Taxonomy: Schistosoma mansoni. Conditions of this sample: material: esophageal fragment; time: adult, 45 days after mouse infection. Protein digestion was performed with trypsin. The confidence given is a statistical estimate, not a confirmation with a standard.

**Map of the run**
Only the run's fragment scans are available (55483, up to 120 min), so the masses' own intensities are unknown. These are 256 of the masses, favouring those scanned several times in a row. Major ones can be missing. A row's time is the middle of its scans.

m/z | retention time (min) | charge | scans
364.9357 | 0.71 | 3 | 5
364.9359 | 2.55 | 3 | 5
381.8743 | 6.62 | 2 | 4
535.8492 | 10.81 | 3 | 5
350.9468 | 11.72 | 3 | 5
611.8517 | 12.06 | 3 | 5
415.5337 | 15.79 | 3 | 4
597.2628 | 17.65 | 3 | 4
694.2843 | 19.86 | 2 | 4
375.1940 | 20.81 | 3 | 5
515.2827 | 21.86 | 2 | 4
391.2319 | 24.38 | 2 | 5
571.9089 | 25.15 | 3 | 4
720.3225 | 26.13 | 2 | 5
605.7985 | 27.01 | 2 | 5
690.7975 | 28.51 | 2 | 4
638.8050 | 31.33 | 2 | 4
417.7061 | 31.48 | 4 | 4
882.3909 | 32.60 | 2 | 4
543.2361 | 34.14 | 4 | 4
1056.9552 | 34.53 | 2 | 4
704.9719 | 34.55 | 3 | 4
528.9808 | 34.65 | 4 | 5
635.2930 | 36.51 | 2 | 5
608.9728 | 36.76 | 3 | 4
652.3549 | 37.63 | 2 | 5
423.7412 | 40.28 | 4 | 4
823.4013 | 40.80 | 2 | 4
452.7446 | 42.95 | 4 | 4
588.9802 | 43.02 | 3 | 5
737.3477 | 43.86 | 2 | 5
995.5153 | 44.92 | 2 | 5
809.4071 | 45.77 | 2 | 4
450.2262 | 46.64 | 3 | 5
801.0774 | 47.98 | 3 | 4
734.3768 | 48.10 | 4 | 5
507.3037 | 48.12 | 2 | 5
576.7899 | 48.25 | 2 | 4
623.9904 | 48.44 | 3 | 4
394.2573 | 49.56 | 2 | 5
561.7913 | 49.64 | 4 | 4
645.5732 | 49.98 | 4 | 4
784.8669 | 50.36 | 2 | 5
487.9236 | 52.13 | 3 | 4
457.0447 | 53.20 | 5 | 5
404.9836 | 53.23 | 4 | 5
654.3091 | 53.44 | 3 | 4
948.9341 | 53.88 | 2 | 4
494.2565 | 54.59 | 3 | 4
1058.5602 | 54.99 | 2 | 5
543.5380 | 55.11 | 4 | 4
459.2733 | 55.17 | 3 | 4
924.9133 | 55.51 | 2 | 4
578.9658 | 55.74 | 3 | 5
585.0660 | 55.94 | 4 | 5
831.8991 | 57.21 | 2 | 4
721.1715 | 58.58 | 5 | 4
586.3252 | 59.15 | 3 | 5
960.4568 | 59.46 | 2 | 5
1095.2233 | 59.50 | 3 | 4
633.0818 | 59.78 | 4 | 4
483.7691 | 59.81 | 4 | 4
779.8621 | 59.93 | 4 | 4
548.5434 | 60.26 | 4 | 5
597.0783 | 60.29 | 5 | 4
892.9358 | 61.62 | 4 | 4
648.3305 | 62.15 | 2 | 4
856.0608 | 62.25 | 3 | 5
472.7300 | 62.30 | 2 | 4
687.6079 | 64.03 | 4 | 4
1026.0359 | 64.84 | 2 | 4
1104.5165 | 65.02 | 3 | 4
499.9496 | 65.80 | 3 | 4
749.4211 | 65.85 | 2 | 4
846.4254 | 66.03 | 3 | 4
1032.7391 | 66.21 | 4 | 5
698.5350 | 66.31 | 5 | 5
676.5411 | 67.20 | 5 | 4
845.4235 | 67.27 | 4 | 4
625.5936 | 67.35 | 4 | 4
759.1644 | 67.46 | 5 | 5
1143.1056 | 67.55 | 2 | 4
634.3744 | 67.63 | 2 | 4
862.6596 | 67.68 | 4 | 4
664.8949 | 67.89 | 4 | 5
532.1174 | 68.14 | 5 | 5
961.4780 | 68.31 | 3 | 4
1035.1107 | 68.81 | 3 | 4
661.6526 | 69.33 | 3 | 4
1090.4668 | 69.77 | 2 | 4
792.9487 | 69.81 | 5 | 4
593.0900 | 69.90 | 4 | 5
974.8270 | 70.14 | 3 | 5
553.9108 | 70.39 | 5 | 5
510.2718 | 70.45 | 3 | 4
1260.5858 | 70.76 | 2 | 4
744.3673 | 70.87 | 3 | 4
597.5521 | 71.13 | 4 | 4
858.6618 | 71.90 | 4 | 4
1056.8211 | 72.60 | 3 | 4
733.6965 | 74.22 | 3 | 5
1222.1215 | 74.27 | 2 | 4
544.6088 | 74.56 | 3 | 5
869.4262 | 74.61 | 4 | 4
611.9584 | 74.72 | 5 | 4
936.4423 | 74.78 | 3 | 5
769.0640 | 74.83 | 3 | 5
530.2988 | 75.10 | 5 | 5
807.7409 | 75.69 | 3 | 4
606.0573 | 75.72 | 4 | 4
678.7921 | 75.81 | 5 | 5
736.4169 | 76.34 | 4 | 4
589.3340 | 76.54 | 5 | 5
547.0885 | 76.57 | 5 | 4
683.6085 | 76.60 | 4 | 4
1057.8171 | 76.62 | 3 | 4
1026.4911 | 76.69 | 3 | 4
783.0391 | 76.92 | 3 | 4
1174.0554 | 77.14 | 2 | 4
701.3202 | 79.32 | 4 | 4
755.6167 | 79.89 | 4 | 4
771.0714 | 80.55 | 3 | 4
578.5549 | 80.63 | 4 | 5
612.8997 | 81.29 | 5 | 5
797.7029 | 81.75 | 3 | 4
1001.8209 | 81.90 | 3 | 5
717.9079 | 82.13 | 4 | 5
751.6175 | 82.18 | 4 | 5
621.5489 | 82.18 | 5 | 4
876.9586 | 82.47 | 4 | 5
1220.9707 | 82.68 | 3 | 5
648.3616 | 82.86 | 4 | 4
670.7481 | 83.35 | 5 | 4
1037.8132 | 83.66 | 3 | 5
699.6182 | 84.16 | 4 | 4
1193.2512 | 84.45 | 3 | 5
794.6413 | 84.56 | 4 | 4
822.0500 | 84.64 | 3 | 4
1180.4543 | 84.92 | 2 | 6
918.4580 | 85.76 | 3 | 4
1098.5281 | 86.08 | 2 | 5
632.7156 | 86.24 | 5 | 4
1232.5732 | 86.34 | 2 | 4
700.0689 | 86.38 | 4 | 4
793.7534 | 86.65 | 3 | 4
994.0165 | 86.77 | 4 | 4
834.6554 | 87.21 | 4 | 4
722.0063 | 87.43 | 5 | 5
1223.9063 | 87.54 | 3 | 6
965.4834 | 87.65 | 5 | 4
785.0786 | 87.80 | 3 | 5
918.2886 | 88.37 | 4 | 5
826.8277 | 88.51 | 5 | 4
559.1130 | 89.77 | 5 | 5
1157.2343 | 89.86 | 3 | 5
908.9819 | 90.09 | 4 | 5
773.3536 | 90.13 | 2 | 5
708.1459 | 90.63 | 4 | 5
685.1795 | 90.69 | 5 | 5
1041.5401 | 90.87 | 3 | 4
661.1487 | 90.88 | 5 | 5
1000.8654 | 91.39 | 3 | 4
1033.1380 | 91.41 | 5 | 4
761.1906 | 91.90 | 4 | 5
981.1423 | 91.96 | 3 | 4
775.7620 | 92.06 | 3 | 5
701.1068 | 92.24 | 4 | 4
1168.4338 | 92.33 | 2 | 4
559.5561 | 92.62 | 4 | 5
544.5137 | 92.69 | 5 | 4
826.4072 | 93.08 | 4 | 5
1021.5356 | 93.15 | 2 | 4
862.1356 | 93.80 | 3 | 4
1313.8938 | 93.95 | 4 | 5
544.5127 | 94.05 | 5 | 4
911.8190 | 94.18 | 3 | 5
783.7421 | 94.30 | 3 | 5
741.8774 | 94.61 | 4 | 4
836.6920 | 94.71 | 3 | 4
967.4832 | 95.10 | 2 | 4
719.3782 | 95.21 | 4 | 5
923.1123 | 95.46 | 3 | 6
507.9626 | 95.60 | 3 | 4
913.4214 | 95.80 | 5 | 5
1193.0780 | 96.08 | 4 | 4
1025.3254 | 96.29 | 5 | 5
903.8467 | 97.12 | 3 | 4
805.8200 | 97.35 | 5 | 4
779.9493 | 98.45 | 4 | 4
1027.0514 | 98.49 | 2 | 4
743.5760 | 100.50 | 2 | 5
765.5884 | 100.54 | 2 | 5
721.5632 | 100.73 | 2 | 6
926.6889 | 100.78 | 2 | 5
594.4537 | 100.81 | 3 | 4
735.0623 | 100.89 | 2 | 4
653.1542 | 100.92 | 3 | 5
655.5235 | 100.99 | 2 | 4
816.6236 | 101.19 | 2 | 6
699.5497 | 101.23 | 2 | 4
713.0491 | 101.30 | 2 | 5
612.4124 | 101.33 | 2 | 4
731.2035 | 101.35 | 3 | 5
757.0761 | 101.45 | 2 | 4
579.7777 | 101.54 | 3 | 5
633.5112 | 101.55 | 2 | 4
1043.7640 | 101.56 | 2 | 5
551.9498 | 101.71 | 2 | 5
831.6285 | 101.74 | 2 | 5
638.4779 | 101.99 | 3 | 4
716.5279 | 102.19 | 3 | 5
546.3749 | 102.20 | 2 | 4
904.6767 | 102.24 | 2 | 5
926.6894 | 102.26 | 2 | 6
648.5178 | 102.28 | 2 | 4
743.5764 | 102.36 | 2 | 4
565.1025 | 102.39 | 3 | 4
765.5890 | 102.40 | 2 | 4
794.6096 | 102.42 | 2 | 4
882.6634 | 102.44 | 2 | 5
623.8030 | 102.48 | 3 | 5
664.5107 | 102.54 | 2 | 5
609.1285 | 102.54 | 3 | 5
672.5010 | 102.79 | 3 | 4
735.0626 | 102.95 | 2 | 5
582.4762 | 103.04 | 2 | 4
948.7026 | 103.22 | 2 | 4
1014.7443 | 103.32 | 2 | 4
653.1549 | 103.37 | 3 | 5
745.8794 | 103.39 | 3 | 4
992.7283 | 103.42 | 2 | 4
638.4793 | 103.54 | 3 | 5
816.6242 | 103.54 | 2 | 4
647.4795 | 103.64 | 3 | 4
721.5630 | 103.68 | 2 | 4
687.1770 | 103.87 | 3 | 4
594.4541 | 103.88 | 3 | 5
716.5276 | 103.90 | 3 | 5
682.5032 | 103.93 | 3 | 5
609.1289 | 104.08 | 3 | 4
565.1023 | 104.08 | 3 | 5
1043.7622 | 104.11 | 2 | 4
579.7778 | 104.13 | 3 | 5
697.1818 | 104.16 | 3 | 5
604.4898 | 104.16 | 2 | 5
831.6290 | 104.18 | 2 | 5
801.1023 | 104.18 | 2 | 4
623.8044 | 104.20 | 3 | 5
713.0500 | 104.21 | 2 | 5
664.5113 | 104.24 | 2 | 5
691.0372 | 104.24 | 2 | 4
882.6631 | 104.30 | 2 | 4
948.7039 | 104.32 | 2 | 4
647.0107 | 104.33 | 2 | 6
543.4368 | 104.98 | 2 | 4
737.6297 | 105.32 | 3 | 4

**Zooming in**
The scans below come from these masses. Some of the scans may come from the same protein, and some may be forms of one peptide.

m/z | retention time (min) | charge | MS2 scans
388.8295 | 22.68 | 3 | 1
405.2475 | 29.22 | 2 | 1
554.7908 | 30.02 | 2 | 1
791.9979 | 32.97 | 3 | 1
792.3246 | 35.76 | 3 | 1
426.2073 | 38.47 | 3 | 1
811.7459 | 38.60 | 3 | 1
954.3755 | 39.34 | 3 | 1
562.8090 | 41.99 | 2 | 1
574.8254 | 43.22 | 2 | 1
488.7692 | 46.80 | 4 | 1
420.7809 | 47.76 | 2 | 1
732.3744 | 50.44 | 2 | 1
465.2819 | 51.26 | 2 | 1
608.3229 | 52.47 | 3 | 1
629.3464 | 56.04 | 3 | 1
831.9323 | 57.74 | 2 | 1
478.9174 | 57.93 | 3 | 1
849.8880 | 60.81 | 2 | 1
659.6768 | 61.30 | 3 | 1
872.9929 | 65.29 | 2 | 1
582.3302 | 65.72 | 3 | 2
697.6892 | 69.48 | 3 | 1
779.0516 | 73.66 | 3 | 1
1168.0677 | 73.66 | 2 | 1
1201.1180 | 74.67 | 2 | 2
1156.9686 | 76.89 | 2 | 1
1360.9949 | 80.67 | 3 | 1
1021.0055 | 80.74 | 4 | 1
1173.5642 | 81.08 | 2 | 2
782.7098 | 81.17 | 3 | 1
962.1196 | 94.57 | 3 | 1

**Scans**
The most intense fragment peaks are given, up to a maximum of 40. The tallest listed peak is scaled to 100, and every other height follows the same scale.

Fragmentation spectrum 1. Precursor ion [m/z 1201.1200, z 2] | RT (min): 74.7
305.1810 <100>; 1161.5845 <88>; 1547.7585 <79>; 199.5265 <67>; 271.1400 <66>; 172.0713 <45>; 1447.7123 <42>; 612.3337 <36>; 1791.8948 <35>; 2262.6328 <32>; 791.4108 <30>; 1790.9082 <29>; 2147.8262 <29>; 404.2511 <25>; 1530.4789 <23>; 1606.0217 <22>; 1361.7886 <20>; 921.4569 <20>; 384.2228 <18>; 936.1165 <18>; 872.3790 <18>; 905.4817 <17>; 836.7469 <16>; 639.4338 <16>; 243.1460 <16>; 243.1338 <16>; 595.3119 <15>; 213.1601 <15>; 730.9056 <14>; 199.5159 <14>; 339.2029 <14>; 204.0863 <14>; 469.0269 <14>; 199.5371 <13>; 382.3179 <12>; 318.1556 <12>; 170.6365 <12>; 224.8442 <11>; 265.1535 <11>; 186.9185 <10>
Peak assignments:
b2 172.0713
internal VL 213.1601
internal LE 243.1338
a3 243.1460
b3 271.1400
y3 305.1810
b4 384.2228
y4 404.2511
b6-NH3 595.3119
b6 612.3337
y7 791.4108
y10 1161.5845
y14 1547.7585
Top hit: GNVLEVLETGDILQEC[Carbamidomethyl]QVVSAK, 0.90

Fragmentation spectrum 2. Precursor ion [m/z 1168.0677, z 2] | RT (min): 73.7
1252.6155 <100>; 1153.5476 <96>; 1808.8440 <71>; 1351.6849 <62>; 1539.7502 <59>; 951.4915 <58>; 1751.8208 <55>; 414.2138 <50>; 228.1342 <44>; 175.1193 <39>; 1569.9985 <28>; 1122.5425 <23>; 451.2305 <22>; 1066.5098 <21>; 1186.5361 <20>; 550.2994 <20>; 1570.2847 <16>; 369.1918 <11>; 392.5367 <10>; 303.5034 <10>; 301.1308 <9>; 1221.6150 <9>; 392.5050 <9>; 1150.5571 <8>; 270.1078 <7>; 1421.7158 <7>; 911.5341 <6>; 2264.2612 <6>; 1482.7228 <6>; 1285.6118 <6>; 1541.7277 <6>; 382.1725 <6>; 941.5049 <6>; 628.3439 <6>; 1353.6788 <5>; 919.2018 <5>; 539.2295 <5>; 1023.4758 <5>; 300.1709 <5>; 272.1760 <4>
Peak assignments:
y1 175.1193
b2 228.1342
internal GPD 270.1078
internal WL-CO 272.1760
internal WL 300.1709
internal NW 301.1308
b3 414.2138
y3 451.2305
y4 550.2994
y8 951.4915
y9 1066.5098
y10 1153.5476
y11 1252.6155
y12 1351.6849
y13 1482.7228
y14 1539.7502
y16 1751.8208
y17 1808.8440
Top hit: INWLGPDGMVVSDSSNIVFER, 0.99

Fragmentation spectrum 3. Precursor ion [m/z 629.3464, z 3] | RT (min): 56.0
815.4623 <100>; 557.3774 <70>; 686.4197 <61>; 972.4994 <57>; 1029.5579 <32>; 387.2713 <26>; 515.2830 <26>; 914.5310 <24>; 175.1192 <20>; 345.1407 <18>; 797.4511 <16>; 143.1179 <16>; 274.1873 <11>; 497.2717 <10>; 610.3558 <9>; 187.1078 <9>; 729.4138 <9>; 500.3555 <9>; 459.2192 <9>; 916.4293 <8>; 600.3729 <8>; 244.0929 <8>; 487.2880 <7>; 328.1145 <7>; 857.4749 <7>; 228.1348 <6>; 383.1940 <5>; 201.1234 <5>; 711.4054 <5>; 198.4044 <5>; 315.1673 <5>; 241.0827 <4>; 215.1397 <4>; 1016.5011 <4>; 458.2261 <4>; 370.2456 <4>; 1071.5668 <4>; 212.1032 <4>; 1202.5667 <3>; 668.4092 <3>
Peak assignments:
y1 175.1192
internal SI 201.1234
internal IT 215.1397
internal QD 244.0929
y2 274.1873
b3 315.1673
internal TQD 345.1407
y3-NH3 370.2456
y3 387.2713
internal ITQD 458.2261
a5 487.2880
b5-H2O 497.2717
y4 500.3555
b5 515.2830
y5 557.3774
b6-H2O 610.3558
y6-H2O 668.4092
y6 686.4197
b7-H2O 711.4054
b7 729.4138
y7-H2O 797.4511
y7 815.4623
b8 857.4749
y8 914.5310
b9 972.4994
y9 1029.5579
b10 1071.5668
Top hit: KADSIITQDVEEGILVR, 0.99

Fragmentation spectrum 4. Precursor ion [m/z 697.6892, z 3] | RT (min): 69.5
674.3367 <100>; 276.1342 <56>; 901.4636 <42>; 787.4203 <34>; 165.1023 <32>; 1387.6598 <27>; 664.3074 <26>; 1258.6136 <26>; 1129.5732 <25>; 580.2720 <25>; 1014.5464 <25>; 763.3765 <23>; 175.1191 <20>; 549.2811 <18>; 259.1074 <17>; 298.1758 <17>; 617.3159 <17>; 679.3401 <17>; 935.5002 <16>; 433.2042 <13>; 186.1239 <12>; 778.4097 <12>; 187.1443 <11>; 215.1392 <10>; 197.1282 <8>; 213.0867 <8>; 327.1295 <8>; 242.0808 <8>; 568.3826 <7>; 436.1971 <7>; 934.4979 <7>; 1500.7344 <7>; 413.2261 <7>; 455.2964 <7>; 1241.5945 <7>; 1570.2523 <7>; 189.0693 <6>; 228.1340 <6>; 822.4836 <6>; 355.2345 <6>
Peak assignments:
y1 175.1191
internal IT-CO 187.1443
internal IT-H2O 197.1282
internal IT 215.1392
internal LN 228.1340
b2-NH3 259.1074
b2 276.1342
y3 413.2261
y5 617.3159
y6 674.3367
y7 787.4203
y8 901.4636
y9 1014.5464
y10 1129.5732
y11-NH3 1241.5945
y11 1258.6136
y12 1387.6598
y13 1500.7344
Top hit: FQITTLEEDLNIGGFTHR, 0.99

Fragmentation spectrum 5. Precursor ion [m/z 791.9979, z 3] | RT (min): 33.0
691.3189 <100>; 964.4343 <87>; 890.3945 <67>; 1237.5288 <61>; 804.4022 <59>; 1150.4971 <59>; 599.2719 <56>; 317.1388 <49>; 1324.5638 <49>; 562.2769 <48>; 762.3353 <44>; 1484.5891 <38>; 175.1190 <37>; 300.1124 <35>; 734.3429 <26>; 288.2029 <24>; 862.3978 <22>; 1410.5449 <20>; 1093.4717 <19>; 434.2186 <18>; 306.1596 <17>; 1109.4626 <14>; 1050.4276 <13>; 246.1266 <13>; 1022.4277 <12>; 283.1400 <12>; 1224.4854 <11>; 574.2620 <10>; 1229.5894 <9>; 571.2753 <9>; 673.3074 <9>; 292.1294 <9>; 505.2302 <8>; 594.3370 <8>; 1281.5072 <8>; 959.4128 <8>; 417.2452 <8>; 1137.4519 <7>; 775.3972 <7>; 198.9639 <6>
Peak assignments:
y1 175.1190
internal PGQ 283.1400
internal QY 292.1294
b2-NH3 300.1124
y2 306.1596
b2 317.1388
y3 434.2186
y4 562.2769
a5 571.2753
internal PGQYQ 574.2620
b5 599.2719
y5-H2O 673.3074
y5 691.3189
a6 734.3429
b6 762.3353
y6 804.4022
a7 862.3978
b7 890.3945
y7 964.4343
a8 1022.4277
b8 1050.4276
y8 1093.4717
a9 1109.4626
b9 1137.4519
y9 1150.4971
b10 1224.4854
y10 1237.5288
b11 1281.5072
y11 1324.5638
b12 1410.5449
y12 1484.5891
Top hit: C[Carbamidomethyl]RPGQYQC[Carbamidomethyl]SSGEC[Carbamidomethyl]IEQQMR, 0.99

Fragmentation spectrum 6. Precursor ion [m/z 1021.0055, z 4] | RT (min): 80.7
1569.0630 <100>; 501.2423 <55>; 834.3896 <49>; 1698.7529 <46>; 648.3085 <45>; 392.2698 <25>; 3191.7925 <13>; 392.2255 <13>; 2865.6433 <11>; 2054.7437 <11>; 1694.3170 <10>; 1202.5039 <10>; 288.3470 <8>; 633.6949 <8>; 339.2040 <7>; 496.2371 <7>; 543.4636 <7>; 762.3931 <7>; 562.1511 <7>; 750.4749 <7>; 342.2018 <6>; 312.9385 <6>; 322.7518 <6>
Peak assignments:
internal VLE 342.2018
b5-NH3 496.2371
y5 501.2423
y6 648.3085
y7 834.3896
y14 1698.7529
Top hit: GNVLEVLETGDILQEC[Carbamidomethyl]QVVSAKPSQYNFQWFGPDGR, 0.60

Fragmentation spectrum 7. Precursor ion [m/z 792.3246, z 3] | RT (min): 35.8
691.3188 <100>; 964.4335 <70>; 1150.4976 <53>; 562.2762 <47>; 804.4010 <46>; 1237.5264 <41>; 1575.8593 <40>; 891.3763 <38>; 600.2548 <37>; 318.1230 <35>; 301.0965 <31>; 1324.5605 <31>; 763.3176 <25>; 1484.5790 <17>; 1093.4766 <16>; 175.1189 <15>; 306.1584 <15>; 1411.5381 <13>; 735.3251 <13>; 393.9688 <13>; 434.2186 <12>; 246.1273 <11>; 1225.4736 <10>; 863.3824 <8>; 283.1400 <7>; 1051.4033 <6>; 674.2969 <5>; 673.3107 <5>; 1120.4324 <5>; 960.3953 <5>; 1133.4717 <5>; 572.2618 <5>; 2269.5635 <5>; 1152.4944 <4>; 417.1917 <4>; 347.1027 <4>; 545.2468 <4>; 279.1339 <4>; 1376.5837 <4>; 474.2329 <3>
Against scan 5, the neutral mass is about 0.98 Da heavier. Shared peaks include scan 5's y5, y6, y7, y8, y9, y10, y11 and y12. Moved by the same mass: that scan's b2 to 318.1230, b5 to 600.2548, b6 to 763.3176, b7 to 891.3763, b8 to 1051.4033.
Peak assignments:
y1 175.1189
internal PGQ 283.1400
b2-NH3 301.0965
y2 306.1584
b2 318.1230
internal GEC[Carbamidomethyl] 347.1027
y3-NH3 417.1917
y3 434.2186
y4-NH3 545.2468
y4 562.2762
a5 572.2618
b5 600.2548
y5-H2O 673.3107
y5-NH3 674.2969
y5 691.3188
a6 735.3251
b6 763.3176
y6 804.4010
a7 863.3824
b7 891.3763
y7 964.4335
b8 1051.4033
y8 1093.4766
b9-H2O 1120.4324
y9-NH3 1133.4717
y9 1150.4976
b10 1225.4736
y10 1237.5264
y11 1324.5605
b12 1411.5381
y12 1484.5790
Top hit: C[Carbamidomethyl]R[Deamidated]PGQYQC[Carbamidomethyl]SSGEC[Carbamidomethyl]IEQQMR, 0.70 or C[Carbamidomethyl]RPGQ[Deamidated]YQC[Carbamidomethyl]SSGEC[Carbamidomethyl]IEQQMR, 0.20
Too few site-determining ions to place the modification firmly.

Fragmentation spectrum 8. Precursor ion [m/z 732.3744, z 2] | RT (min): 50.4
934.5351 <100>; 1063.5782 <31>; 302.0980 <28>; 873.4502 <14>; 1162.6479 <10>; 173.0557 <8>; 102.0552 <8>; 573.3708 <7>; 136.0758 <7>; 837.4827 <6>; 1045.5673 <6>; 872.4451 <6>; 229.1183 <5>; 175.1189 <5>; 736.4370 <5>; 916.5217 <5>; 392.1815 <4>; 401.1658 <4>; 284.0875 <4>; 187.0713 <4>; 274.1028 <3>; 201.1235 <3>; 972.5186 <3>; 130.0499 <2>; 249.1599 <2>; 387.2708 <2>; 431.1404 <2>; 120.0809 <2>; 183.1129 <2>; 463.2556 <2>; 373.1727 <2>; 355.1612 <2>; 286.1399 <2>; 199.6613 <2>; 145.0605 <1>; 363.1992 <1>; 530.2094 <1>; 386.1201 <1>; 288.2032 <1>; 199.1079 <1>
Peak assignments:
Imm-E 102.0552
Imm-Y 136.0758
a2 145.0605
b2 173.0557
y1 175.1189
internal GE 187.0713
internal PT 199.1079
internal EV-CO 201.1235
internal EV 229.1183
a3 274.1028
b3-H2O 284.0875
internal GEV 286.1399
y2 288.2032
b3 302.0980
a4 373.1727
y3 387.2708
b4 401.1658
b5 530.2094
y5 573.3708
y6 736.4370
y7 837.4827
y8-H2O 916.5217
y8 934.5351
y9-H2O 1045.5673
y9 1063.5782
y10 1162.6479
Top hit: N[Deamidated]GEVEPTYSVVIR, 0.98

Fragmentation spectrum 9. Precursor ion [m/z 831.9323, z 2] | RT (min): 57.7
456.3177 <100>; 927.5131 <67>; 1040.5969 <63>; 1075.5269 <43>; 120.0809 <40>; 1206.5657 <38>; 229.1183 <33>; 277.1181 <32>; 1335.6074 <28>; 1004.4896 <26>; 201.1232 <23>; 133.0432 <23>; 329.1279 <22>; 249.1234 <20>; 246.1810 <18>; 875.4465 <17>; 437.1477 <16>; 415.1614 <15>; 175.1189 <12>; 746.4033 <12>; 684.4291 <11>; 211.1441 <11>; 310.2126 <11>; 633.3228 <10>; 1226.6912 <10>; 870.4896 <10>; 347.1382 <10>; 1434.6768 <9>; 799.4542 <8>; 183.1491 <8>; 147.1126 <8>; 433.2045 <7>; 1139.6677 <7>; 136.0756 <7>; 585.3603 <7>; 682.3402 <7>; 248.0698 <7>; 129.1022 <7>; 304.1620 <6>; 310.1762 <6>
Peak assignments:
Imm-F 120.0809
y1-H2O 129.1022
Imm-C(cam) 133.0432
y1 147.1126
internal PI-CO 183.1491
internal VE-CO 201.1232
internal PI 211.1441
internal VE 229.1183
y2 246.1810
internal C[Carbamidomethyl]S 248.0698
a2 249.1234
b2 277.1181
internal PIV 310.2126
internal C[Carbamidomethyl]SV-H2O 329.1279
internal C[Carbamidomethyl]SV 347.1382
b3 437.1477
y4 456.3177
y5 585.3603
y6 684.4291
y7 799.4542
y8 870.4896
y9 927.5131
y10 1040.5969
y11 1139.6677
y12 1226.6912
Top hit: FEC[Carbamidomethyl]SVLGADVEPIVK, 0.90

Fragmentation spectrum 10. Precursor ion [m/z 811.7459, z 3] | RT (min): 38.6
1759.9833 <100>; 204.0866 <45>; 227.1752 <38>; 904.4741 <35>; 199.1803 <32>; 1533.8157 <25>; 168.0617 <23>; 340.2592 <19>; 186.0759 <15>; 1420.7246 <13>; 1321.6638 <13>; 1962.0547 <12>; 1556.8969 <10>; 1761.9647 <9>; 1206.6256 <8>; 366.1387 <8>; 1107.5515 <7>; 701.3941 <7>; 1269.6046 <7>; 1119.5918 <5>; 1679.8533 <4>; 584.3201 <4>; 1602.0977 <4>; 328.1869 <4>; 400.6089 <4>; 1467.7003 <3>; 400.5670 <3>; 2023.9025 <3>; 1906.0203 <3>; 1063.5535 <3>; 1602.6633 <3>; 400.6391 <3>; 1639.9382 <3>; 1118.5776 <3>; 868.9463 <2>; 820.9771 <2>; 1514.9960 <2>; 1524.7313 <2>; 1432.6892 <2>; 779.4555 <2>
Peak assignments:
HexNAc-H2O 186.0759
a2 199.1803
HexNAc 204.0866
b2 227.1752
internal LVD 328.1869
b3 340.2592
HexHexNAc 366.1387
y6 701.3941
y10 1118.5776
Y0 1556.8969
Y1 1759.9833
Y1+Fuc 1906.0203
Top hit: IILVDSSKPN[Glycan:HexNAc2Hex2Fuc1]LTTR, 0.90

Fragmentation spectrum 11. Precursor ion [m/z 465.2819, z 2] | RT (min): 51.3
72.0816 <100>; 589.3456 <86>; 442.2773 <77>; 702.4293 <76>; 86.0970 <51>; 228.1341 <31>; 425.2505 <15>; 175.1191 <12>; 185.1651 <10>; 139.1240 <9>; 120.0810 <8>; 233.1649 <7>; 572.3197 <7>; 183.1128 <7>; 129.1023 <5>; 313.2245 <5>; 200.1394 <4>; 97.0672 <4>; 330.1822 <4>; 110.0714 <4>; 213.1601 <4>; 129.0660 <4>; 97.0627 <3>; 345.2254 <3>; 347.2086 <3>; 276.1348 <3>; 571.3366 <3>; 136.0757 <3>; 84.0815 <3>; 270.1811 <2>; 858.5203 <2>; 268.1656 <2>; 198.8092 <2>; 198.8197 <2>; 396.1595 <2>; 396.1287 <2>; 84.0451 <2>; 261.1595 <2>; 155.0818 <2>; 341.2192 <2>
Peak assignments:
Imm-V 72.0816
Imm-L/I 86.0970
Imm-F 120.0810
b2 129.0660
internal PG 155.0818
y1 175.1191
internal VI-CO 185.1651
a3 200.1394
internal VI 213.1601
b3 228.1341
internal IF-CO 233.1649
internal IF 261.1595
internal PGI 268.1656
internal GVI 270.1811
a4 313.2245
b4 341.2192
y3 345.2254
y4-NH3 425.2505
y4 442.2773
y5-NH3 572.3197
y5 589.3456
y6 702.4293
y8 858.5203
Top hit: AGVIFPGIR, 0.99

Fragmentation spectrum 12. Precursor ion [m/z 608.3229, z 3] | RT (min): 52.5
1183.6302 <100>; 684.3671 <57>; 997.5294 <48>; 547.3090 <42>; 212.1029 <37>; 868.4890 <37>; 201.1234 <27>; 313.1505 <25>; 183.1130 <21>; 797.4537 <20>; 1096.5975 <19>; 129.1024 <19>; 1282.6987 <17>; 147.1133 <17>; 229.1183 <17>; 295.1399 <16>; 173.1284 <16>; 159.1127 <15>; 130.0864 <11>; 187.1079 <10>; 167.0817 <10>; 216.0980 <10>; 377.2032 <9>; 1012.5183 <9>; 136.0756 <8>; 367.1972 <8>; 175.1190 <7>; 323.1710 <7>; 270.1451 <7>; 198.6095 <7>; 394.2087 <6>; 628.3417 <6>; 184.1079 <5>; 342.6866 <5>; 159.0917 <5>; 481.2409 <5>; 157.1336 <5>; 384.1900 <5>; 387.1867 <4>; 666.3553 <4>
Peak assignments:
y1-H2O 129.1024
y1-NH3 130.0864
y1 147.1133
internal VS-CO 159.1127
internal PN-CO 184.1079
internal VS 187.1079
a2 201.1234
internal PN 212.1029
internal NT 216.0980
b2 229.1183
internal PNT-H2O 295.1399
internal PNT 313.1505
y6^2+ 342.6866
y3 377.2032
internal SVEA 387.1867
y5 547.3090
y6-H2O 666.3553
y6 684.3671
y7 797.4537
y8 868.4890
y9 997.5294
y10 1096.5975
y11 1183.6302
y12 1282.6987
Top hit: IDPNTVSVEAIHGLTEK, 0.99

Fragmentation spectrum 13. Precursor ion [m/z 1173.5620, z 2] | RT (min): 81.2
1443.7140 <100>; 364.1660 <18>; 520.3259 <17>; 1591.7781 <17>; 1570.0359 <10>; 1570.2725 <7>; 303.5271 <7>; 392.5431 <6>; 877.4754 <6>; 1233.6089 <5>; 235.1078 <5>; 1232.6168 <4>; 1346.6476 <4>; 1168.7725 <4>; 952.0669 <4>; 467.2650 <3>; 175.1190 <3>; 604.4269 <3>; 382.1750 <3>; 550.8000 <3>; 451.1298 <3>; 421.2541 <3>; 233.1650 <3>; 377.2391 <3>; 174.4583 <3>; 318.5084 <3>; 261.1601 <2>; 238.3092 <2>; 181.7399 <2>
Peak assignments:
y1 175.1190
internal FI-CO 233.1650
b2 235.1078
internal FI 261.1601
b3-H2O 364.1660
b3 382.1750
y3 421.2541
y4 520.3259
y7 877.4754
y10 1232.6168
y12 1346.6476
y13 1443.7140
Top hit: FSFIC[Carbamidomethyl]TFPGGPEEEIDVFVR, 0.90

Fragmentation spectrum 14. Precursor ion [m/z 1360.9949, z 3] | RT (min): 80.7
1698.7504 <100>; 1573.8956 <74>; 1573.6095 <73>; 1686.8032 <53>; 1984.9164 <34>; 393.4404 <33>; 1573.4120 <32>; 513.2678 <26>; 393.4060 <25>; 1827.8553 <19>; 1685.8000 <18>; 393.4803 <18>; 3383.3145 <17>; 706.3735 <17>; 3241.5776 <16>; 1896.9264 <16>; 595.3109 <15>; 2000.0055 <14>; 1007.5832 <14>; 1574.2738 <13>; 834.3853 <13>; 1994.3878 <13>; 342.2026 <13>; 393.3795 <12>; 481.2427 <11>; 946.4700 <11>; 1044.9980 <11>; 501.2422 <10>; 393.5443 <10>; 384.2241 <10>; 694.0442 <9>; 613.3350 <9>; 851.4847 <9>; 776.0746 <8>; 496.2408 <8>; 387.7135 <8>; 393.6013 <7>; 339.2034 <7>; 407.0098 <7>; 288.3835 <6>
Peak assignments:
internal VLE 342.2026
b4 384.2241
b5-NH3 496.2408
y5 501.2422
b5 513.2678
b6-NH3 595.3109
y7 834.3853
y14 1698.7504
y33-H2O^2+ 1896.9264
y17 1984.9164
Top hit: GNVLEVLETGDILQEC[Carbamidomethyl]QVVSAKPSQYNFQWFGPDGR, 0.60

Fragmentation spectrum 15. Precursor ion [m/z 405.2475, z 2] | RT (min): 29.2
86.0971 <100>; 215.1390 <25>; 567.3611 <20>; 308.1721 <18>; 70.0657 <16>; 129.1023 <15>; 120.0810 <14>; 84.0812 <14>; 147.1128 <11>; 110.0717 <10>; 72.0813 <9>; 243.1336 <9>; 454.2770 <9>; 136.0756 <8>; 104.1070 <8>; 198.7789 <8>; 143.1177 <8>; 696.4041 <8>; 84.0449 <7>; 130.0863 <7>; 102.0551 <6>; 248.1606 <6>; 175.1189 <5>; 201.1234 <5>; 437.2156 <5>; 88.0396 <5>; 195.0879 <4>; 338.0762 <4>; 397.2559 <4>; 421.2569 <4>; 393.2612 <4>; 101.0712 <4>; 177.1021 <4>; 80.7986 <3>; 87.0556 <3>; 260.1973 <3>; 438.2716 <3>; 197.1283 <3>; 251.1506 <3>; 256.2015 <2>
Peak assignments:
Imm-E-H2O 84.0449
Imm-K-NH3 84.0812
Imm-L/I 86.0971
Imm-E 102.0551
Imm-H 110.0717
y1-H2O 129.1023
y1-NH3 130.0863
y1 147.1128
internal GH 195.0879
a2 215.1390
b2 243.1336
internal HI 251.1506
y2 260.1973
internal LGH 308.1721
y3 397.2559
internal LGHI 421.2569
internal ELGH 437.2156
y4 454.2770
y5 567.3611
y6 696.4041
Top hit: LELGHIK, 0.99

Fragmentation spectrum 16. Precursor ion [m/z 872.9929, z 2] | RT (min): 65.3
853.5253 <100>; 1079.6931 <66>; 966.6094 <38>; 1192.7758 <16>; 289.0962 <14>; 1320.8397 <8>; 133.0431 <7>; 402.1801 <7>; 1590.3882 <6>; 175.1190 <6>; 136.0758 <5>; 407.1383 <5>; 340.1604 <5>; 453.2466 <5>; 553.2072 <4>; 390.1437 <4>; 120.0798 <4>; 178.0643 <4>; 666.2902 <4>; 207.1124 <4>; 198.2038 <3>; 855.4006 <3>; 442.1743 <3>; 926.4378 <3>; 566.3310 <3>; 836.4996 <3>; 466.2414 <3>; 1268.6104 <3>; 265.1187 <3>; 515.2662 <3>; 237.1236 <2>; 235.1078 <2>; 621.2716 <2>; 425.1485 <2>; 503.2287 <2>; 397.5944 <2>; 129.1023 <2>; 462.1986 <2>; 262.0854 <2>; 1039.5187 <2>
Peak assignments:
Imm-C(cam) 133.0431
Imm-Y 136.0758
y1 175.1190
a2 237.1236
internal TC[Carbamidomethyl] 262.0854
b2 265.1187
internal C[Carbamidomethyl]Q 289.0962
internal PNQ 340.1604
internal TC[Carbamidomethyl]Q 390.1437
internal C[Carbamidomethyl]QI 402.1801
b3-H2O 407.1383
b3 425.1485
internal LPNQ 453.2466
internal TC[Carbamidomethyl]QI 503.2287
internal C[Carbamidomethyl]QIL 515.2662
b4 553.2072
internal PNQII 566.3310
b5 666.2902
y7-NH3 836.4996
y7 853.5253
y8 966.6094
y9 1079.6931
y10 1192.7758
y11 1320.8397
Top hit: YTC[Carbamidomethyl]QILLPNQIILR, 0.99

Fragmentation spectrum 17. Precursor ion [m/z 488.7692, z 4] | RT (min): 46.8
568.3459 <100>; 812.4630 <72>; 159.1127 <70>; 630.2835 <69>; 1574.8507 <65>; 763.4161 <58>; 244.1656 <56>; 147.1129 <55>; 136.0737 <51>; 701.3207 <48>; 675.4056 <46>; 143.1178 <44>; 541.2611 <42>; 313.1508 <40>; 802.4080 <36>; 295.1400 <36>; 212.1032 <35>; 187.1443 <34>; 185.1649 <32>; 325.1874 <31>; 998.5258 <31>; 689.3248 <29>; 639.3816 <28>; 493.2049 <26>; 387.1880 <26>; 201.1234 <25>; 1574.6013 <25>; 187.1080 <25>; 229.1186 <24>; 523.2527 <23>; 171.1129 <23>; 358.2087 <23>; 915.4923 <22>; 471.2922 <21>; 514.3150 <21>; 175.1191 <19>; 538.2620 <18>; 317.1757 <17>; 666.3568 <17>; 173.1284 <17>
Peak assignments:
y1 147.1129
a2 201.1234
b2 229.1186
b5-H2O 523.2527
b5 541.2611
y6 675.4056
y7 812.4630
Top hit: IDPNTVSVEAIHGLTEKK as its M+1 isotope, 0.90

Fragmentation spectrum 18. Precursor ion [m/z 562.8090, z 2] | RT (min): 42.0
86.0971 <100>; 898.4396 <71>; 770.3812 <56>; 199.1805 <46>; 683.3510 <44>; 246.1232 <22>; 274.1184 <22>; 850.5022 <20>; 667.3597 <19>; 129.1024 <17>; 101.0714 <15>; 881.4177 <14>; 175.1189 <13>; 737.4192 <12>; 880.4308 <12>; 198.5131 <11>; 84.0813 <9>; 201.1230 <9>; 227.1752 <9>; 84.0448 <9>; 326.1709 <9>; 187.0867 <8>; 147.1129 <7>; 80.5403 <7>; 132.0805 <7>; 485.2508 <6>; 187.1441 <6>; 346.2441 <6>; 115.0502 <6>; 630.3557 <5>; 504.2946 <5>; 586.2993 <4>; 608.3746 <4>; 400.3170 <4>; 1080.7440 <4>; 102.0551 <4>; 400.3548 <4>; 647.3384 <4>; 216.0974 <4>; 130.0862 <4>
Peak assignments:
Imm-Q-NH3 84.0448
Imm-L/I 86.0971
Imm-Q 101.0714
y1 175.1189
a2 199.1805
internal QS 216.0974
b2 227.1752
y3 485.2508
y4 586.2993
y5 683.3510
y6 770.3812
y7-H2O 880.4308
y7-NH3 881.4177
y7 898.4396
Top hit: IIQSPTYFR, 0.99

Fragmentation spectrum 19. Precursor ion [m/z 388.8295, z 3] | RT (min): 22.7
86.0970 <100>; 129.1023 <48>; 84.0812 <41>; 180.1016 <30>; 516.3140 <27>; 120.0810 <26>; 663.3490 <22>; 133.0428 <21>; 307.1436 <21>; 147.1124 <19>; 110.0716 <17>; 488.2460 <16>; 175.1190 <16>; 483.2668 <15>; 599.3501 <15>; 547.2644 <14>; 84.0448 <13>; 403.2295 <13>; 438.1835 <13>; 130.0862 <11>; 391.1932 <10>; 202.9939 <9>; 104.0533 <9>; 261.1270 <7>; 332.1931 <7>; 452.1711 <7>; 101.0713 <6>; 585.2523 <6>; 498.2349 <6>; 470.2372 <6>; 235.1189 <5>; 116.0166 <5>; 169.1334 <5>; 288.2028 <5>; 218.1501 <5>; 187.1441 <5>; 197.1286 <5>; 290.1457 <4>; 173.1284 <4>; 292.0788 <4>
Peak assignments:
Imm-Q-NH3 84.0448
Imm-K-NH3 84.0812
Imm-Q 101.0713
Imm-M 104.0533
Imm-H 110.0716
Imm-F 120.0810
y1-H2O 129.1023
y1-NH3 130.0862
a1 133.0428
y1 147.1124
y2 307.1436
y3 438.1835
b4 452.1711
y4 585.2523
Top hit: C[Carbamidomethyl]PHGQFMC[Carbamidomethyl]K, 0.99
Probably co-isolated: IM[Oxidation]IANAK/2 at m/z 388.72, with y2 218.1501, b2 261.1270, y3 332.1931, y4 403.2295, y5 516.3140, y6 663.3490

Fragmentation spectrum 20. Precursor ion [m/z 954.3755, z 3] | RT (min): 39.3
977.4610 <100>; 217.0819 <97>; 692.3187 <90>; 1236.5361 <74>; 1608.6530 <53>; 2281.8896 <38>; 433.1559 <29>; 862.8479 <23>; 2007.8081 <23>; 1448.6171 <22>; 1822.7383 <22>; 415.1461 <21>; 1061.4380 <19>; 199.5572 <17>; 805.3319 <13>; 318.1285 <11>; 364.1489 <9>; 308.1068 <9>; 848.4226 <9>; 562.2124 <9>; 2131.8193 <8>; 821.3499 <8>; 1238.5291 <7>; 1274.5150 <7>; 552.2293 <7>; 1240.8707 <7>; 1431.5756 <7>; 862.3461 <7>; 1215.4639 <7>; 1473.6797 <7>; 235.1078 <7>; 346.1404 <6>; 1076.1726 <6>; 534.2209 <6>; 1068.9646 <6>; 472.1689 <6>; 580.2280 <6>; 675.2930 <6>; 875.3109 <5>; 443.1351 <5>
Peak assignments:
b2 217.0819
internal FC[Carbamidomethyl] 308.1068
b3 318.1285
internal TDF-H2O 346.1404
internal TDF 364.1489
b4-H2O 415.1461
b4 433.1559
internal PDGSD 472.1689
a5 552.2293
b5-H2O 562.2124
b5 580.2280
y5-NH3 675.2930
y5 692.3187
y6 848.4226
y14^2+ 862.3461
y7 977.4610
y18^2+ 1061.4380
y10 1236.5361
y12-NH3 1431.5756
y12 1448.6171
y13 1608.6530
y15 1822.7383
y17 2007.8081
y19 2281.8896
Top hit: SETDFC[Carbamidomethyl]NGQVDC[Carbamidomethyl]PDGSDERPPYC[Carbamidomethyl]R, 0.99

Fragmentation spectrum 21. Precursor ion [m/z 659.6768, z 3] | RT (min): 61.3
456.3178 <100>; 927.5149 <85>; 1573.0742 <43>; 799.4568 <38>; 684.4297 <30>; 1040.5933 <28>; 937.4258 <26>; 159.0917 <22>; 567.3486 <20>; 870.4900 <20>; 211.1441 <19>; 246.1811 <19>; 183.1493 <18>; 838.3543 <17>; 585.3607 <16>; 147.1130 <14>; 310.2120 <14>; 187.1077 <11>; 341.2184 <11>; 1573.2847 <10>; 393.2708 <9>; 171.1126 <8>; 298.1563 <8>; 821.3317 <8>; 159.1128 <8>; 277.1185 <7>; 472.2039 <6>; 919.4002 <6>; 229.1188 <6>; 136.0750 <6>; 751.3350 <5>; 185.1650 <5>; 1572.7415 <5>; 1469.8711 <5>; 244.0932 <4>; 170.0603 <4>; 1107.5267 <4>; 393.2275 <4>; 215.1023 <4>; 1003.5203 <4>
Relative to scan 9, this peptide measures about 314.16 Da heavier. Recurring here: scan 9's y2, y4, y5, y6, y7, y8, y9 and y10.
Peak assignments:
y1 147.1130
Imm-W 159.0917
internal SV-CO 159.1128
internal LG 171.1126
internal PI-CO 183.1493
internal SV 187.1077
internal PI 211.1441
internal DV 215.1023
internal VE 229.1188
internal GAD 244.0932
y2 246.1811
internal FE 277.1185
b2-NH3 298.1563
internal PIV 310.2120
internal VLGA 341.2184
y4 456.3178
y5-H2O 567.3486
y5 585.3607
y6 684.4297
y7 799.4568
b6-NH3 821.3317
b6 838.3543
y8 870.4900
y9 927.5149
b7 937.4258
y10 1040.5933
b9 1107.5267
Top hit: WKFEC[Carbamidomethyl]SVLGADVEPIVK, 0.99

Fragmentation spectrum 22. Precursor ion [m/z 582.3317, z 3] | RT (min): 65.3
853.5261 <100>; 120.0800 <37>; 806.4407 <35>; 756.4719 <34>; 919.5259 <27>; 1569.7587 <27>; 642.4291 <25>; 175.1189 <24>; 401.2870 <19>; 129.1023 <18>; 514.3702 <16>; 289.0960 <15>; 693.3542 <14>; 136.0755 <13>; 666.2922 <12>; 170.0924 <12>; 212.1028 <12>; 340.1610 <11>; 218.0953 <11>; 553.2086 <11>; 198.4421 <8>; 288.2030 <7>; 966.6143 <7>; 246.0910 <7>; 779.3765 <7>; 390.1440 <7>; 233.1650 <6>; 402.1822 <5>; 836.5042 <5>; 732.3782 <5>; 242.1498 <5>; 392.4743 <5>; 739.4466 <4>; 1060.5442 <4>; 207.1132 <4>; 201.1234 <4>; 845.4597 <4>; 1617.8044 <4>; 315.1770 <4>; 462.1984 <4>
Same neutral mass as scan 16, in a different charge state and at about the same time. Shared peaks include that scan's b4, b5, y1, y7 and y8.
Peak assignments:
Imm-Y 136.0755
y1 175.1189
internal PN 212.1028
internal QI 242.1498
y2 288.2030
internal C[Carbamidomethyl]Q 289.0960
internal PNQ 340.1610
internal TC[Carbamidomethyl]Q 390.1440
y3 401.2870
internal C[Carbamidomethyl]QI 402.1822
y4 514.3702
b4 553.2086
y5 642.4291
b5 666.2922
y6-NH3 739.4466
y6 756.4719
b6 779.3765
y7-NH3 836.5042
y7 853.5261
y8 966.6143
Top hit: YTC[Carbamidomethyl]QILLPNQIILR, 0.99

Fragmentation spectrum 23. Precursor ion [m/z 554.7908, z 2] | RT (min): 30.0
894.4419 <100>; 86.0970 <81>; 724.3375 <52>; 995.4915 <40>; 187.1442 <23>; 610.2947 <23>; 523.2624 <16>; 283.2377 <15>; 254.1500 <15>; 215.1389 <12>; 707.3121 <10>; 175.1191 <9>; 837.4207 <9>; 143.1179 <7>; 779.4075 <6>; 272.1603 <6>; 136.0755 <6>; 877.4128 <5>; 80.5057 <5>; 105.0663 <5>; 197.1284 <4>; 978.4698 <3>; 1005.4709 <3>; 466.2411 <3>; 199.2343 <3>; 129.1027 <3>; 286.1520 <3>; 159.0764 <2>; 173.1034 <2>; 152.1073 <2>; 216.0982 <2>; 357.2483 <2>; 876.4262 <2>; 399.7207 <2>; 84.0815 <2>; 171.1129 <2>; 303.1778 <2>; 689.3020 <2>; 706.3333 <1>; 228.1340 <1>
Peak assignments:
Imm-L/I 86.0970
Imm-Y 136.0755
internal GL-CO 143.1179
internal TG 159.0764
internal GL 171.1129
y1 175.1191
a2 187.1442
b2-H2O 197.1284
b2 215.1389
internal LN 228.1340
b3-H2O 254.1500
b3 272.1603
y2-NH3 286.1520
y2 303.1778
y3 466.2411
y4 523.2624
y5 610.2947
y6-H2O 706.3333
y6-NH3 707.3121
y6 724.3375
y7 837.4207
y8-H2O 876.4262
y8-NH3 877.4128
y8 894.4419
y9-NH3 978.4698
y9 995.4915
Top hit: ITGLNSGYQR, 0.99

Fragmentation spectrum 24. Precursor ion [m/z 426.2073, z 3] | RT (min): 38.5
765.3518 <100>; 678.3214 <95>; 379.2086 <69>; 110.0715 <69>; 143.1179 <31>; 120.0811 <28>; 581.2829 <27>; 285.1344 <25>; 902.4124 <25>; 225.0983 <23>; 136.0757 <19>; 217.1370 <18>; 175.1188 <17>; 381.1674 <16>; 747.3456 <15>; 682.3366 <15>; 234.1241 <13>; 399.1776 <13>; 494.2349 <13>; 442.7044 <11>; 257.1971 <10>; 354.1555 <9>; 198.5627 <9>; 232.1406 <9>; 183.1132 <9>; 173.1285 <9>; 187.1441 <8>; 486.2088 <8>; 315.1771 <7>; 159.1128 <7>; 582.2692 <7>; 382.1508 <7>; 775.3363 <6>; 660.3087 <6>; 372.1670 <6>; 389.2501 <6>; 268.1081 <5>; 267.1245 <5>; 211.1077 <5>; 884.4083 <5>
Peak assignments:
Imm-H 110.0715
Imm-F 120.0811
y1 175.1188
b2-NH3 211.1077
internal HS 225.0983
y2 232.1406
internal FH 285.1344
internal FHS-H2O 354.1555
internal FHS 372.1670
y3 379.2086
internal NFH 399.1776
y8-H2O^2+ 442.7044
internal NFHS 486.2088
y4 494.2349
b5-H2O 581.2829
y10^2+ 582.2692
y6-H2O 660.3087
y6 678.3214
y7-H2O 747.3456
y7 765.3518
y8-H2O 884.4083
y8 902.4124
Top hit: INFHSPSDFGR, 0.99

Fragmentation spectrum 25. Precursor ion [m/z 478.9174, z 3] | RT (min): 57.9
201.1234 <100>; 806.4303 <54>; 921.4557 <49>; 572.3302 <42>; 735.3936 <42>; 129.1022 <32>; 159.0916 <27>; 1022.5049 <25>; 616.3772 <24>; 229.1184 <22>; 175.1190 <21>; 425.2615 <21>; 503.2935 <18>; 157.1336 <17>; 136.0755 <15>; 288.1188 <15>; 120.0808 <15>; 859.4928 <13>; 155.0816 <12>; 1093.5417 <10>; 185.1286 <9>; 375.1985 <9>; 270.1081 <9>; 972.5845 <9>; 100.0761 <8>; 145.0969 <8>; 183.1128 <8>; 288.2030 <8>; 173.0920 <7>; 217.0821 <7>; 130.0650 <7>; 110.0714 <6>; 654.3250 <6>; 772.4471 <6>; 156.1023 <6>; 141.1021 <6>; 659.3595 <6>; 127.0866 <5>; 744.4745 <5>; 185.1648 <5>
Peak assignments:
Imm-H 110.0714
Imm-F 120.0808
Imm-Y 136.0755
internal AT-CO 145.0969
internal AT-H2O 155.0816
internal IA-CO 157.1336
internal AT 173.0920
y1 175.1190
internal IA 185.1286
a2 201.1234
internal TD 217.0821
b2 229.1184
internal ATD-H2O 270.1081
internal ATD 288.1188
y2 288.2030
y3 425.2615
y4 572.3302
y5 735.3936
y6 806.4303
y7 921.4557
y8 1022.5049
y9 1093.5417
Top hit: DLIATDAYFHIR, 0.99

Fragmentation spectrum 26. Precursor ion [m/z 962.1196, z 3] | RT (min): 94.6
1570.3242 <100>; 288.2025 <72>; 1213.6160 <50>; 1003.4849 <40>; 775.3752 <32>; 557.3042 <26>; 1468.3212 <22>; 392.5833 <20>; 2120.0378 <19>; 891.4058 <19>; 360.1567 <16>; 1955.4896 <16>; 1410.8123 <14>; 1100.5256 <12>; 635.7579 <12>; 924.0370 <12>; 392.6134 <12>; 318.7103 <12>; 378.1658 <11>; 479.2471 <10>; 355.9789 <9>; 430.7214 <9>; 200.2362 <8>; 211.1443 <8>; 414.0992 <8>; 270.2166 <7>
Peak assignments:
internal PI 211.1443
y2 288.2025
b3-H2O 360.1567
b3 378.1658
y5 557.3042
y7 775.3752
y9 1003.4849
y11 1213.6160
Top hit: ETFIYQWLDTEMNPILDSMGPDLR, 0.90

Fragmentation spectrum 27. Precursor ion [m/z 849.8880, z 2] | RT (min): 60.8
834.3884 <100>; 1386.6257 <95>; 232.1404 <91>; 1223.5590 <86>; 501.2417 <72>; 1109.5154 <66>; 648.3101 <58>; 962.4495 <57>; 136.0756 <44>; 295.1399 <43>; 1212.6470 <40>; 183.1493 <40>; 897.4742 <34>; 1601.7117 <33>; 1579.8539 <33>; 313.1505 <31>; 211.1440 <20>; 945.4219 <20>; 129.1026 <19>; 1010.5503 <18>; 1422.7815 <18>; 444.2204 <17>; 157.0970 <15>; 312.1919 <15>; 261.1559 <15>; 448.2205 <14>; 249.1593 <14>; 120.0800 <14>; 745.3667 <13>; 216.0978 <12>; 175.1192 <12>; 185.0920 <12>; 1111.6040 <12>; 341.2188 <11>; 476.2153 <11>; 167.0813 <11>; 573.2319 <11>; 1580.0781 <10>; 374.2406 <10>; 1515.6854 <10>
Peak assignments:
Imm-F 120.0800
Imm-Y 136.0756
a2 157.0970
b2-H2O 167.0813
y1 175.1192
b2 185.0920
internal SQ 216.0978
y2 232.1404
b3-H2O 295.1399
b3 313.1505
y4 444.2204
a4 448.2205
b4 476.2153
y5 501.2417
b5-NH3 573.2319
y6 648.3101
y7 834.3884
y8-NH3 945.4219
y8 962.4495
y9 1109.5154
y10 1223.5590
y11 1386.6257
y13 1601.7117
Top hit: PSQYNFQWFGPDGR, 0.99

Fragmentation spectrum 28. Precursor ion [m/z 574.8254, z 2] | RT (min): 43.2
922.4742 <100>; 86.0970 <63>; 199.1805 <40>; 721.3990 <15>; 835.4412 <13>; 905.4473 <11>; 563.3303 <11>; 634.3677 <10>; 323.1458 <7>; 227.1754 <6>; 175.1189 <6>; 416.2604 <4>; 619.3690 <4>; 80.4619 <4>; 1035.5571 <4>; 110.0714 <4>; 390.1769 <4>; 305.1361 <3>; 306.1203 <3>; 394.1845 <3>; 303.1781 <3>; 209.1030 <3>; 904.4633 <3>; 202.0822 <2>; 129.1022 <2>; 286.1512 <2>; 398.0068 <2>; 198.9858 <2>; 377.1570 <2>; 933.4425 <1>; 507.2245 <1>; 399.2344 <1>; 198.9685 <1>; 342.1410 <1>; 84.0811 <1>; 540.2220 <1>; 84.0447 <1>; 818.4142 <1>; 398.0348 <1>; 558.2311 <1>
Peak assignments:
Imm-Q-NH3 84.0447
Imm-L/I 86.0970
y1 175.1189
a2 199.1805
internal SN 202.0822
b2 227.1754
y2-NH3 286.1512
y2 303.1781
y3-NH3 399.2344
y3 416.2604
y4 563.3303
y5 634.3677
y6 721.3990
y7-NH3 818.4142
y7 835.4412
y8-H2O 904.4633
y8-NH3 905.4473
y8 922.4742
y9 1035.5571
Top hit: LISNSAFLQR, 0.99

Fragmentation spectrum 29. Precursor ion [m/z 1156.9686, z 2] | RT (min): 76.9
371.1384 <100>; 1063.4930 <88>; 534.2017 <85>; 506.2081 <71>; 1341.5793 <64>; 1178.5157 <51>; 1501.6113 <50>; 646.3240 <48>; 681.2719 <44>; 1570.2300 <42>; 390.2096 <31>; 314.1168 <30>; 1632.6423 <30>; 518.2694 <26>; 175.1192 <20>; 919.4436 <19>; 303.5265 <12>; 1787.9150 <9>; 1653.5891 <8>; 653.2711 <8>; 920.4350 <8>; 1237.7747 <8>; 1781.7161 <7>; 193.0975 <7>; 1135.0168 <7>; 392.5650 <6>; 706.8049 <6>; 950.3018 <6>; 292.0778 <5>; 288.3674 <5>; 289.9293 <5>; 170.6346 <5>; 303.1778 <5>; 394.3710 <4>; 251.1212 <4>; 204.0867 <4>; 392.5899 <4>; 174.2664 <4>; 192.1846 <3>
Peak assignments:
y1 175.1192
internal MC[Carbamidomethyl] 292.0778
y2 303.1778
b3 314.1168
b4 371.1384
y3 390.2096
a5 506.2081
y4 518.2694
b5 534.2017
y5 646.3240
a6 653.2711
b6 681.2719
y7 919.4436
y9 1063.4930
y10 1178.5157
y11 1341.5793
y12 1501.6113
y13 1632.6423
Top hit: C[Pyro-carbamidomethyl]GLGYFMC[Carbamidomethyl]YDGSC[Carbamidomethyl]IQQSQR, 0.70

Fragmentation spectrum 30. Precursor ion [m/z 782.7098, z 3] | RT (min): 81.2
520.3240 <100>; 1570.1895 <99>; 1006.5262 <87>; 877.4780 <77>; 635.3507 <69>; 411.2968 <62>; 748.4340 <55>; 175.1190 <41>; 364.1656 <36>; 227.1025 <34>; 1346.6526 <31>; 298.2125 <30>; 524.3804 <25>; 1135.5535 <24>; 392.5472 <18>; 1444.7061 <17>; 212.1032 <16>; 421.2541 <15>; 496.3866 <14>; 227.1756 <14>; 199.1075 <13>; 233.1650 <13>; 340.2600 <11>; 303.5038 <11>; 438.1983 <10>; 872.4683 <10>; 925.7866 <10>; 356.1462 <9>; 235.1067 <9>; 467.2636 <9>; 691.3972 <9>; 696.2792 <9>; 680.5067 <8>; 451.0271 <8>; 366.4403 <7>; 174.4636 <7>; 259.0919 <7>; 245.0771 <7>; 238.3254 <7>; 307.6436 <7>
Same neutral mass as scan 13, in a different charge state and at about the same time. Shared peaks include that scan's b2, y1, y3, y4, y7 and y12.
Peak assignments:
y1 175.1190
internal PE-CO 199.1075
internal PGG 212.1032
internal PE 227.1025
b2 235.1067
internal EE 259.0919
internal PEE 356.1462
b3-H2O 364.1656
y3 421.2541
internal PGGPE 438.1983
y4 520.3240
y5 635.3507
y6 748.4340
y7 877.4780
y8 1006.5262
y9 1135.5535
y12 1346.6526
Top hit: FSFIC[Carbamidomethyl]TFPGGPEEEIDVFVR, 0.99

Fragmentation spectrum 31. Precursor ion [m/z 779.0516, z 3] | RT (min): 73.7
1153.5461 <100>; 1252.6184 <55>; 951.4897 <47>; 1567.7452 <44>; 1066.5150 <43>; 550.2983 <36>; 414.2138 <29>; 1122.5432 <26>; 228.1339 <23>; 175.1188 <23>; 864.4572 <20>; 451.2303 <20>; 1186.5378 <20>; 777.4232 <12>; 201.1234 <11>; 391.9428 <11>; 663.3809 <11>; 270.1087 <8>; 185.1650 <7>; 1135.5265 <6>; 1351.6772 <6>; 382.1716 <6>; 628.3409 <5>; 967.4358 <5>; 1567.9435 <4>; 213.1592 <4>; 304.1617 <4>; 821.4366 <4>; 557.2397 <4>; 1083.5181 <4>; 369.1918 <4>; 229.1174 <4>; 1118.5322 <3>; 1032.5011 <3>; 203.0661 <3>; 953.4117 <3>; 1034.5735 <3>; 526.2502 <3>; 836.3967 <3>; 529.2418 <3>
Same neutral mass as scan 2, at another charge and at about the same time. Recurring here: scan 2's y1, y3, y4, y8, y9, y10, y11 and y12.
Peak assignments:
y1 175.1188
internal IV-CO 185.1650
internal SD 203.0661
internal IV 213.1592
b2 228.1339
internal GPD 270.1087
y2 304.1617
b3 414.2138
y3 451.2303
y4 550.2983
y5 663.3809
y6 777.4232
b8-NH3 836.3967
y7 864.4572
y8 951.4897
b9-NH3 967.4358
y9 1066.5150
y10-H2O 1135.5265
y10 1153.5461
y11 1252.6184
y12 1351.6772
Top hit: INWLGPDGMVVSDSSNIVFER, 0.99

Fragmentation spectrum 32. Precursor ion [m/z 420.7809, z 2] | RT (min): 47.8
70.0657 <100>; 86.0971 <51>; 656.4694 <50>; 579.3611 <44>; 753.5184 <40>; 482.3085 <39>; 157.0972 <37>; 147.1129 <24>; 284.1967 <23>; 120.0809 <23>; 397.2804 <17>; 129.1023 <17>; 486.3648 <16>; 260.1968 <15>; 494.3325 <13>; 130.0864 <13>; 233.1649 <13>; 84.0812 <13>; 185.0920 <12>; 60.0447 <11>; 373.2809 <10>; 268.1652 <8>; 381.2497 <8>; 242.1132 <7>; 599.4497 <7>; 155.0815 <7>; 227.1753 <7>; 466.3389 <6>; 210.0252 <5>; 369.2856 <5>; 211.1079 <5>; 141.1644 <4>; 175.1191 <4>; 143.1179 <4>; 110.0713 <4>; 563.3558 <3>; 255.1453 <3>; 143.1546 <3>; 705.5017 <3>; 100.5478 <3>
Peak assignments:
a1 60.0447
Imm-P 70.0657
Imm-K-NH3 84.0812
Imm-L/I 86.0971
y1-H2O 129.1023
y1-NH3 130.0864
y1 147.1129
internal PG 155.0815
a2 157.0972
b2 185.0920
internal IL 227.1753
b3 242.1132
y2 260.1968
internal PGI 268.1652
internal GIL 284.1967
y3 373.2809
internal PGIL 381.2497
internal GILL 397.2804
y4 486.3648
internal PGILL 494.3325
b6-H2O 563.3558
y5 599.4497
y6 656.4694
y7 753.5184
Top hit: SPGILLIK, 0.99

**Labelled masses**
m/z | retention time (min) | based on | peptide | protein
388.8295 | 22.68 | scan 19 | C[Carbamidomethyl]PHGQFMC[Carbamidomethyl]K | Basement membrane-specific heparan sulfate proteoglycan core protein (A0A5K4FGK9)
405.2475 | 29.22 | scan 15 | LELGHIK | Basement membrane-specific heparan sulfate proteoglycan core protein (A0A5K4FGK9)
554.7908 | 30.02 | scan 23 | ITGLNSGYQR | Basement membrane-specific heparan sulfate proteoglycan core protein (A0A5K4FGK9)
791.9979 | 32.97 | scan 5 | C[Carbamidomethyl]RPGQYQC[Carbamidomethyl]SSGEC[Carbamidomethyl]IEQQMR | Basement membrane-specific heparan sulfate proteoglycan core protein (A0A5K4FGK9)
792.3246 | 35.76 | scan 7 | C[Carbamidomethyl]R[Deamidated]PGQYQC[Carbamidomethyl]SSGEC[Carbamidomethyl]IEQQMR (site uncertain) | Basement membrane-specific heparan sulfate proteoglycan core protein (A0A5K4FGK9)
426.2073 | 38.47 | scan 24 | INFHSPSDFGR | Basement membrane-specific heparan sulfate proteoglycan core protein (A0A5K4FGK9)
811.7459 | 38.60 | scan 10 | IILVDSSKPN[Glycan:HexNAc2Hex2Fuc1]LTTR | Basement membrane-specific heparan sulfate proteoglycan core protein (A0A5K4FGK9)
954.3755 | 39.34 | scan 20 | SETDFC[Carbamidomethyl]NGQVDC[Carbamidomethyl]PDGSDERPPYC[Carbamidomethyl]R | Basement membrane-specific heparan sulfate proteoglycan core protein (A0A5K4FGK9)
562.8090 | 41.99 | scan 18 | IIQSPTYFR | Basement membrane-specific heparan sulfate proteoglycan core protein (A0A5K4FGK9)
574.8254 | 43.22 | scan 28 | LISNSAFLQR | Basement membrane-specific heparan sulfate proteoglycan core protein (A0A5K4FGK9)
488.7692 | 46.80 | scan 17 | IDPNTVSVEAIHGLTEKK as its M+1 isotope | Basement membrane-specific heparan sulfate proteoglycan core protein (A0A5K4FGK9)
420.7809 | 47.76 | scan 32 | SPGILLIK | Basement membrane-specific heparan sulfate proteoglycan core protein (A0A5K4FGK9)
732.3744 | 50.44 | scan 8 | N[Deamidated]GEVEPTYSVVIR | Basement membrane-specific heparan sulfate proteoglycan core protein (A0A5K4FGK9)
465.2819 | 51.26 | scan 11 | AGVIFPGIR | Basement membrane-specific heparan sulfate proteoglycan core protein (A0A5K4FGK9)
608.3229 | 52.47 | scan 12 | IDPNTVSVEAIHGLTEK | Basement membrane-specific heparan sulfate proteoglycan core protein (A0A5K4FGK9)
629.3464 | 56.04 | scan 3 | KADSIITQDVEEGILVR | Basement membrane-specific heparan sulfate proteoglycan core protein (A0A5K4FGK9)
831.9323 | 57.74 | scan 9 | FEC[Carbamidomethyl]SVLGADVEPIVK | Basement membrane-specific heparan sulfate proteoglycan core protein (A0A5K4FGK9)
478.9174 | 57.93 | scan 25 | DLIATDAYFHIR | Basement membrane-specific heparan sulfate proteoglycan core protein (A0A5K4FGK9)
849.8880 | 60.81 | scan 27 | PSQYNFQWFGPDGR | Basement membrane-specific heparan sulfate proteoglycan core protein (A0A5K4FGK9)
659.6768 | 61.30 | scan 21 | WKFEC[Carbamidomethyl]SVLGADVEPIVK | Basement membrane-specific heparan sulfate proteoglycan core protein (A0A5K4FGK9)
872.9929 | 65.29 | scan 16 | YTC[Carbamidomethyl]QILLPNQIILR | Basement membrane-specific heparan sulfate proteoglycan core protein (A0A5K4FGK9)
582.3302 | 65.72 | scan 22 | YTC[Carbamidomethyl]QILLPNQIILR | Basement membrane-specific heparan sulfate proteoglycan core protein (A0A5K4FGK9)
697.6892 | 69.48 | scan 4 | FQITTLEEDLNIGGFTHR | Basement membrane-specific heparan sulfate proteoglycan core protein (A0A5K4FGK9)
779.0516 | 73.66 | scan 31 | INWLGPDGMVVSDSSNIVFER | Basement membrane-specific heparan sulfate proteoglycan core protein (A0A5K4FGK9)
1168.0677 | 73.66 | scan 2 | INWLGPDGMVVSDSSNIVFER | Basement membrane-specific heparan sulfate proteoglycan core protein (A0A5K4FGK9)
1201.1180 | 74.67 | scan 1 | GNVLEVLETGDILQEC[Carbamidomethyl]QVVSAK | Basement membrane-specific heparan sulfate proteoglycan core protein (A0A5K4FGK9)
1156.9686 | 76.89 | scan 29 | C[Pyro-carbamidomethyl]GLGYFMC[Carbamidomethyl]YDGSC[Carbamidomethyl]IQQSQR (uncertain) | Basement membrane-specific heparan sulfate proteoglycan core protein (A0A5K4FGK9), if the peptide is right
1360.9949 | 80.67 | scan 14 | GNVLEVLETGDILQEC[Carbamidomethyl]QVVSAKPSQYNFQWFGPDGR (uncertain) | Basement membrane-specific heparan sulfate proteoglycan core protein (A0A5K4FGK9), if the peptide is right
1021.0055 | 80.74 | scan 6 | GNVLEVLETGDILQEC[Carbamidomethyl]QVVSAKPSQYNFQWFGPDGR (uncertain) | Basement membrane-specific heparan sulfate proteoglycan core protein (A0A5K4FGK9), if the peptide is right
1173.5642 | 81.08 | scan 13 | FSFIC[Carbamidomethyl]TFPGGPEEEIDVFVR | Basement membrane-specific heparan sulfate proteoglycan core protein (A0A5K4FGK9)
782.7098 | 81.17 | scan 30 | FSFIC[Carbamidomethyl]TFPGGPEEEIDVFVR | Basement membrane-specific heparan sulfate proteoglycan core protein (A0A5K4FGK9)
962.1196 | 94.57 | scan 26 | ETFIYQWLDTEMNPILDSMGPDLR | Basement membrane-specific heparan sulfate proteoglycan core protein (A0A5K4FGK9)

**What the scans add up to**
- Scans 1, 2, 3, 4, 5, 7, 8, 9, 10, 11, 12, 13, 15, 16, 17, 18, 19, 20, 21, 22, 23, 24, 25, 26, 27, 28, 30, 31 and 32: 25 peptides of Basement membrane-specific heparan sulfate proteoglycan core protein (A0A5K4FGK9). These scans cover residues 58-69, 104-120, 155-161, 195-249, 294-311, 313-361, 366-375, 387-399, 426-446, 455-468, 493-501, 758-765, 874-892, 1537-1553, 1571-1588, 1591-1610, 1613-1621 and 1627-1650 of its 2371 residues. Scans 6, 14 and 29 may belong here too.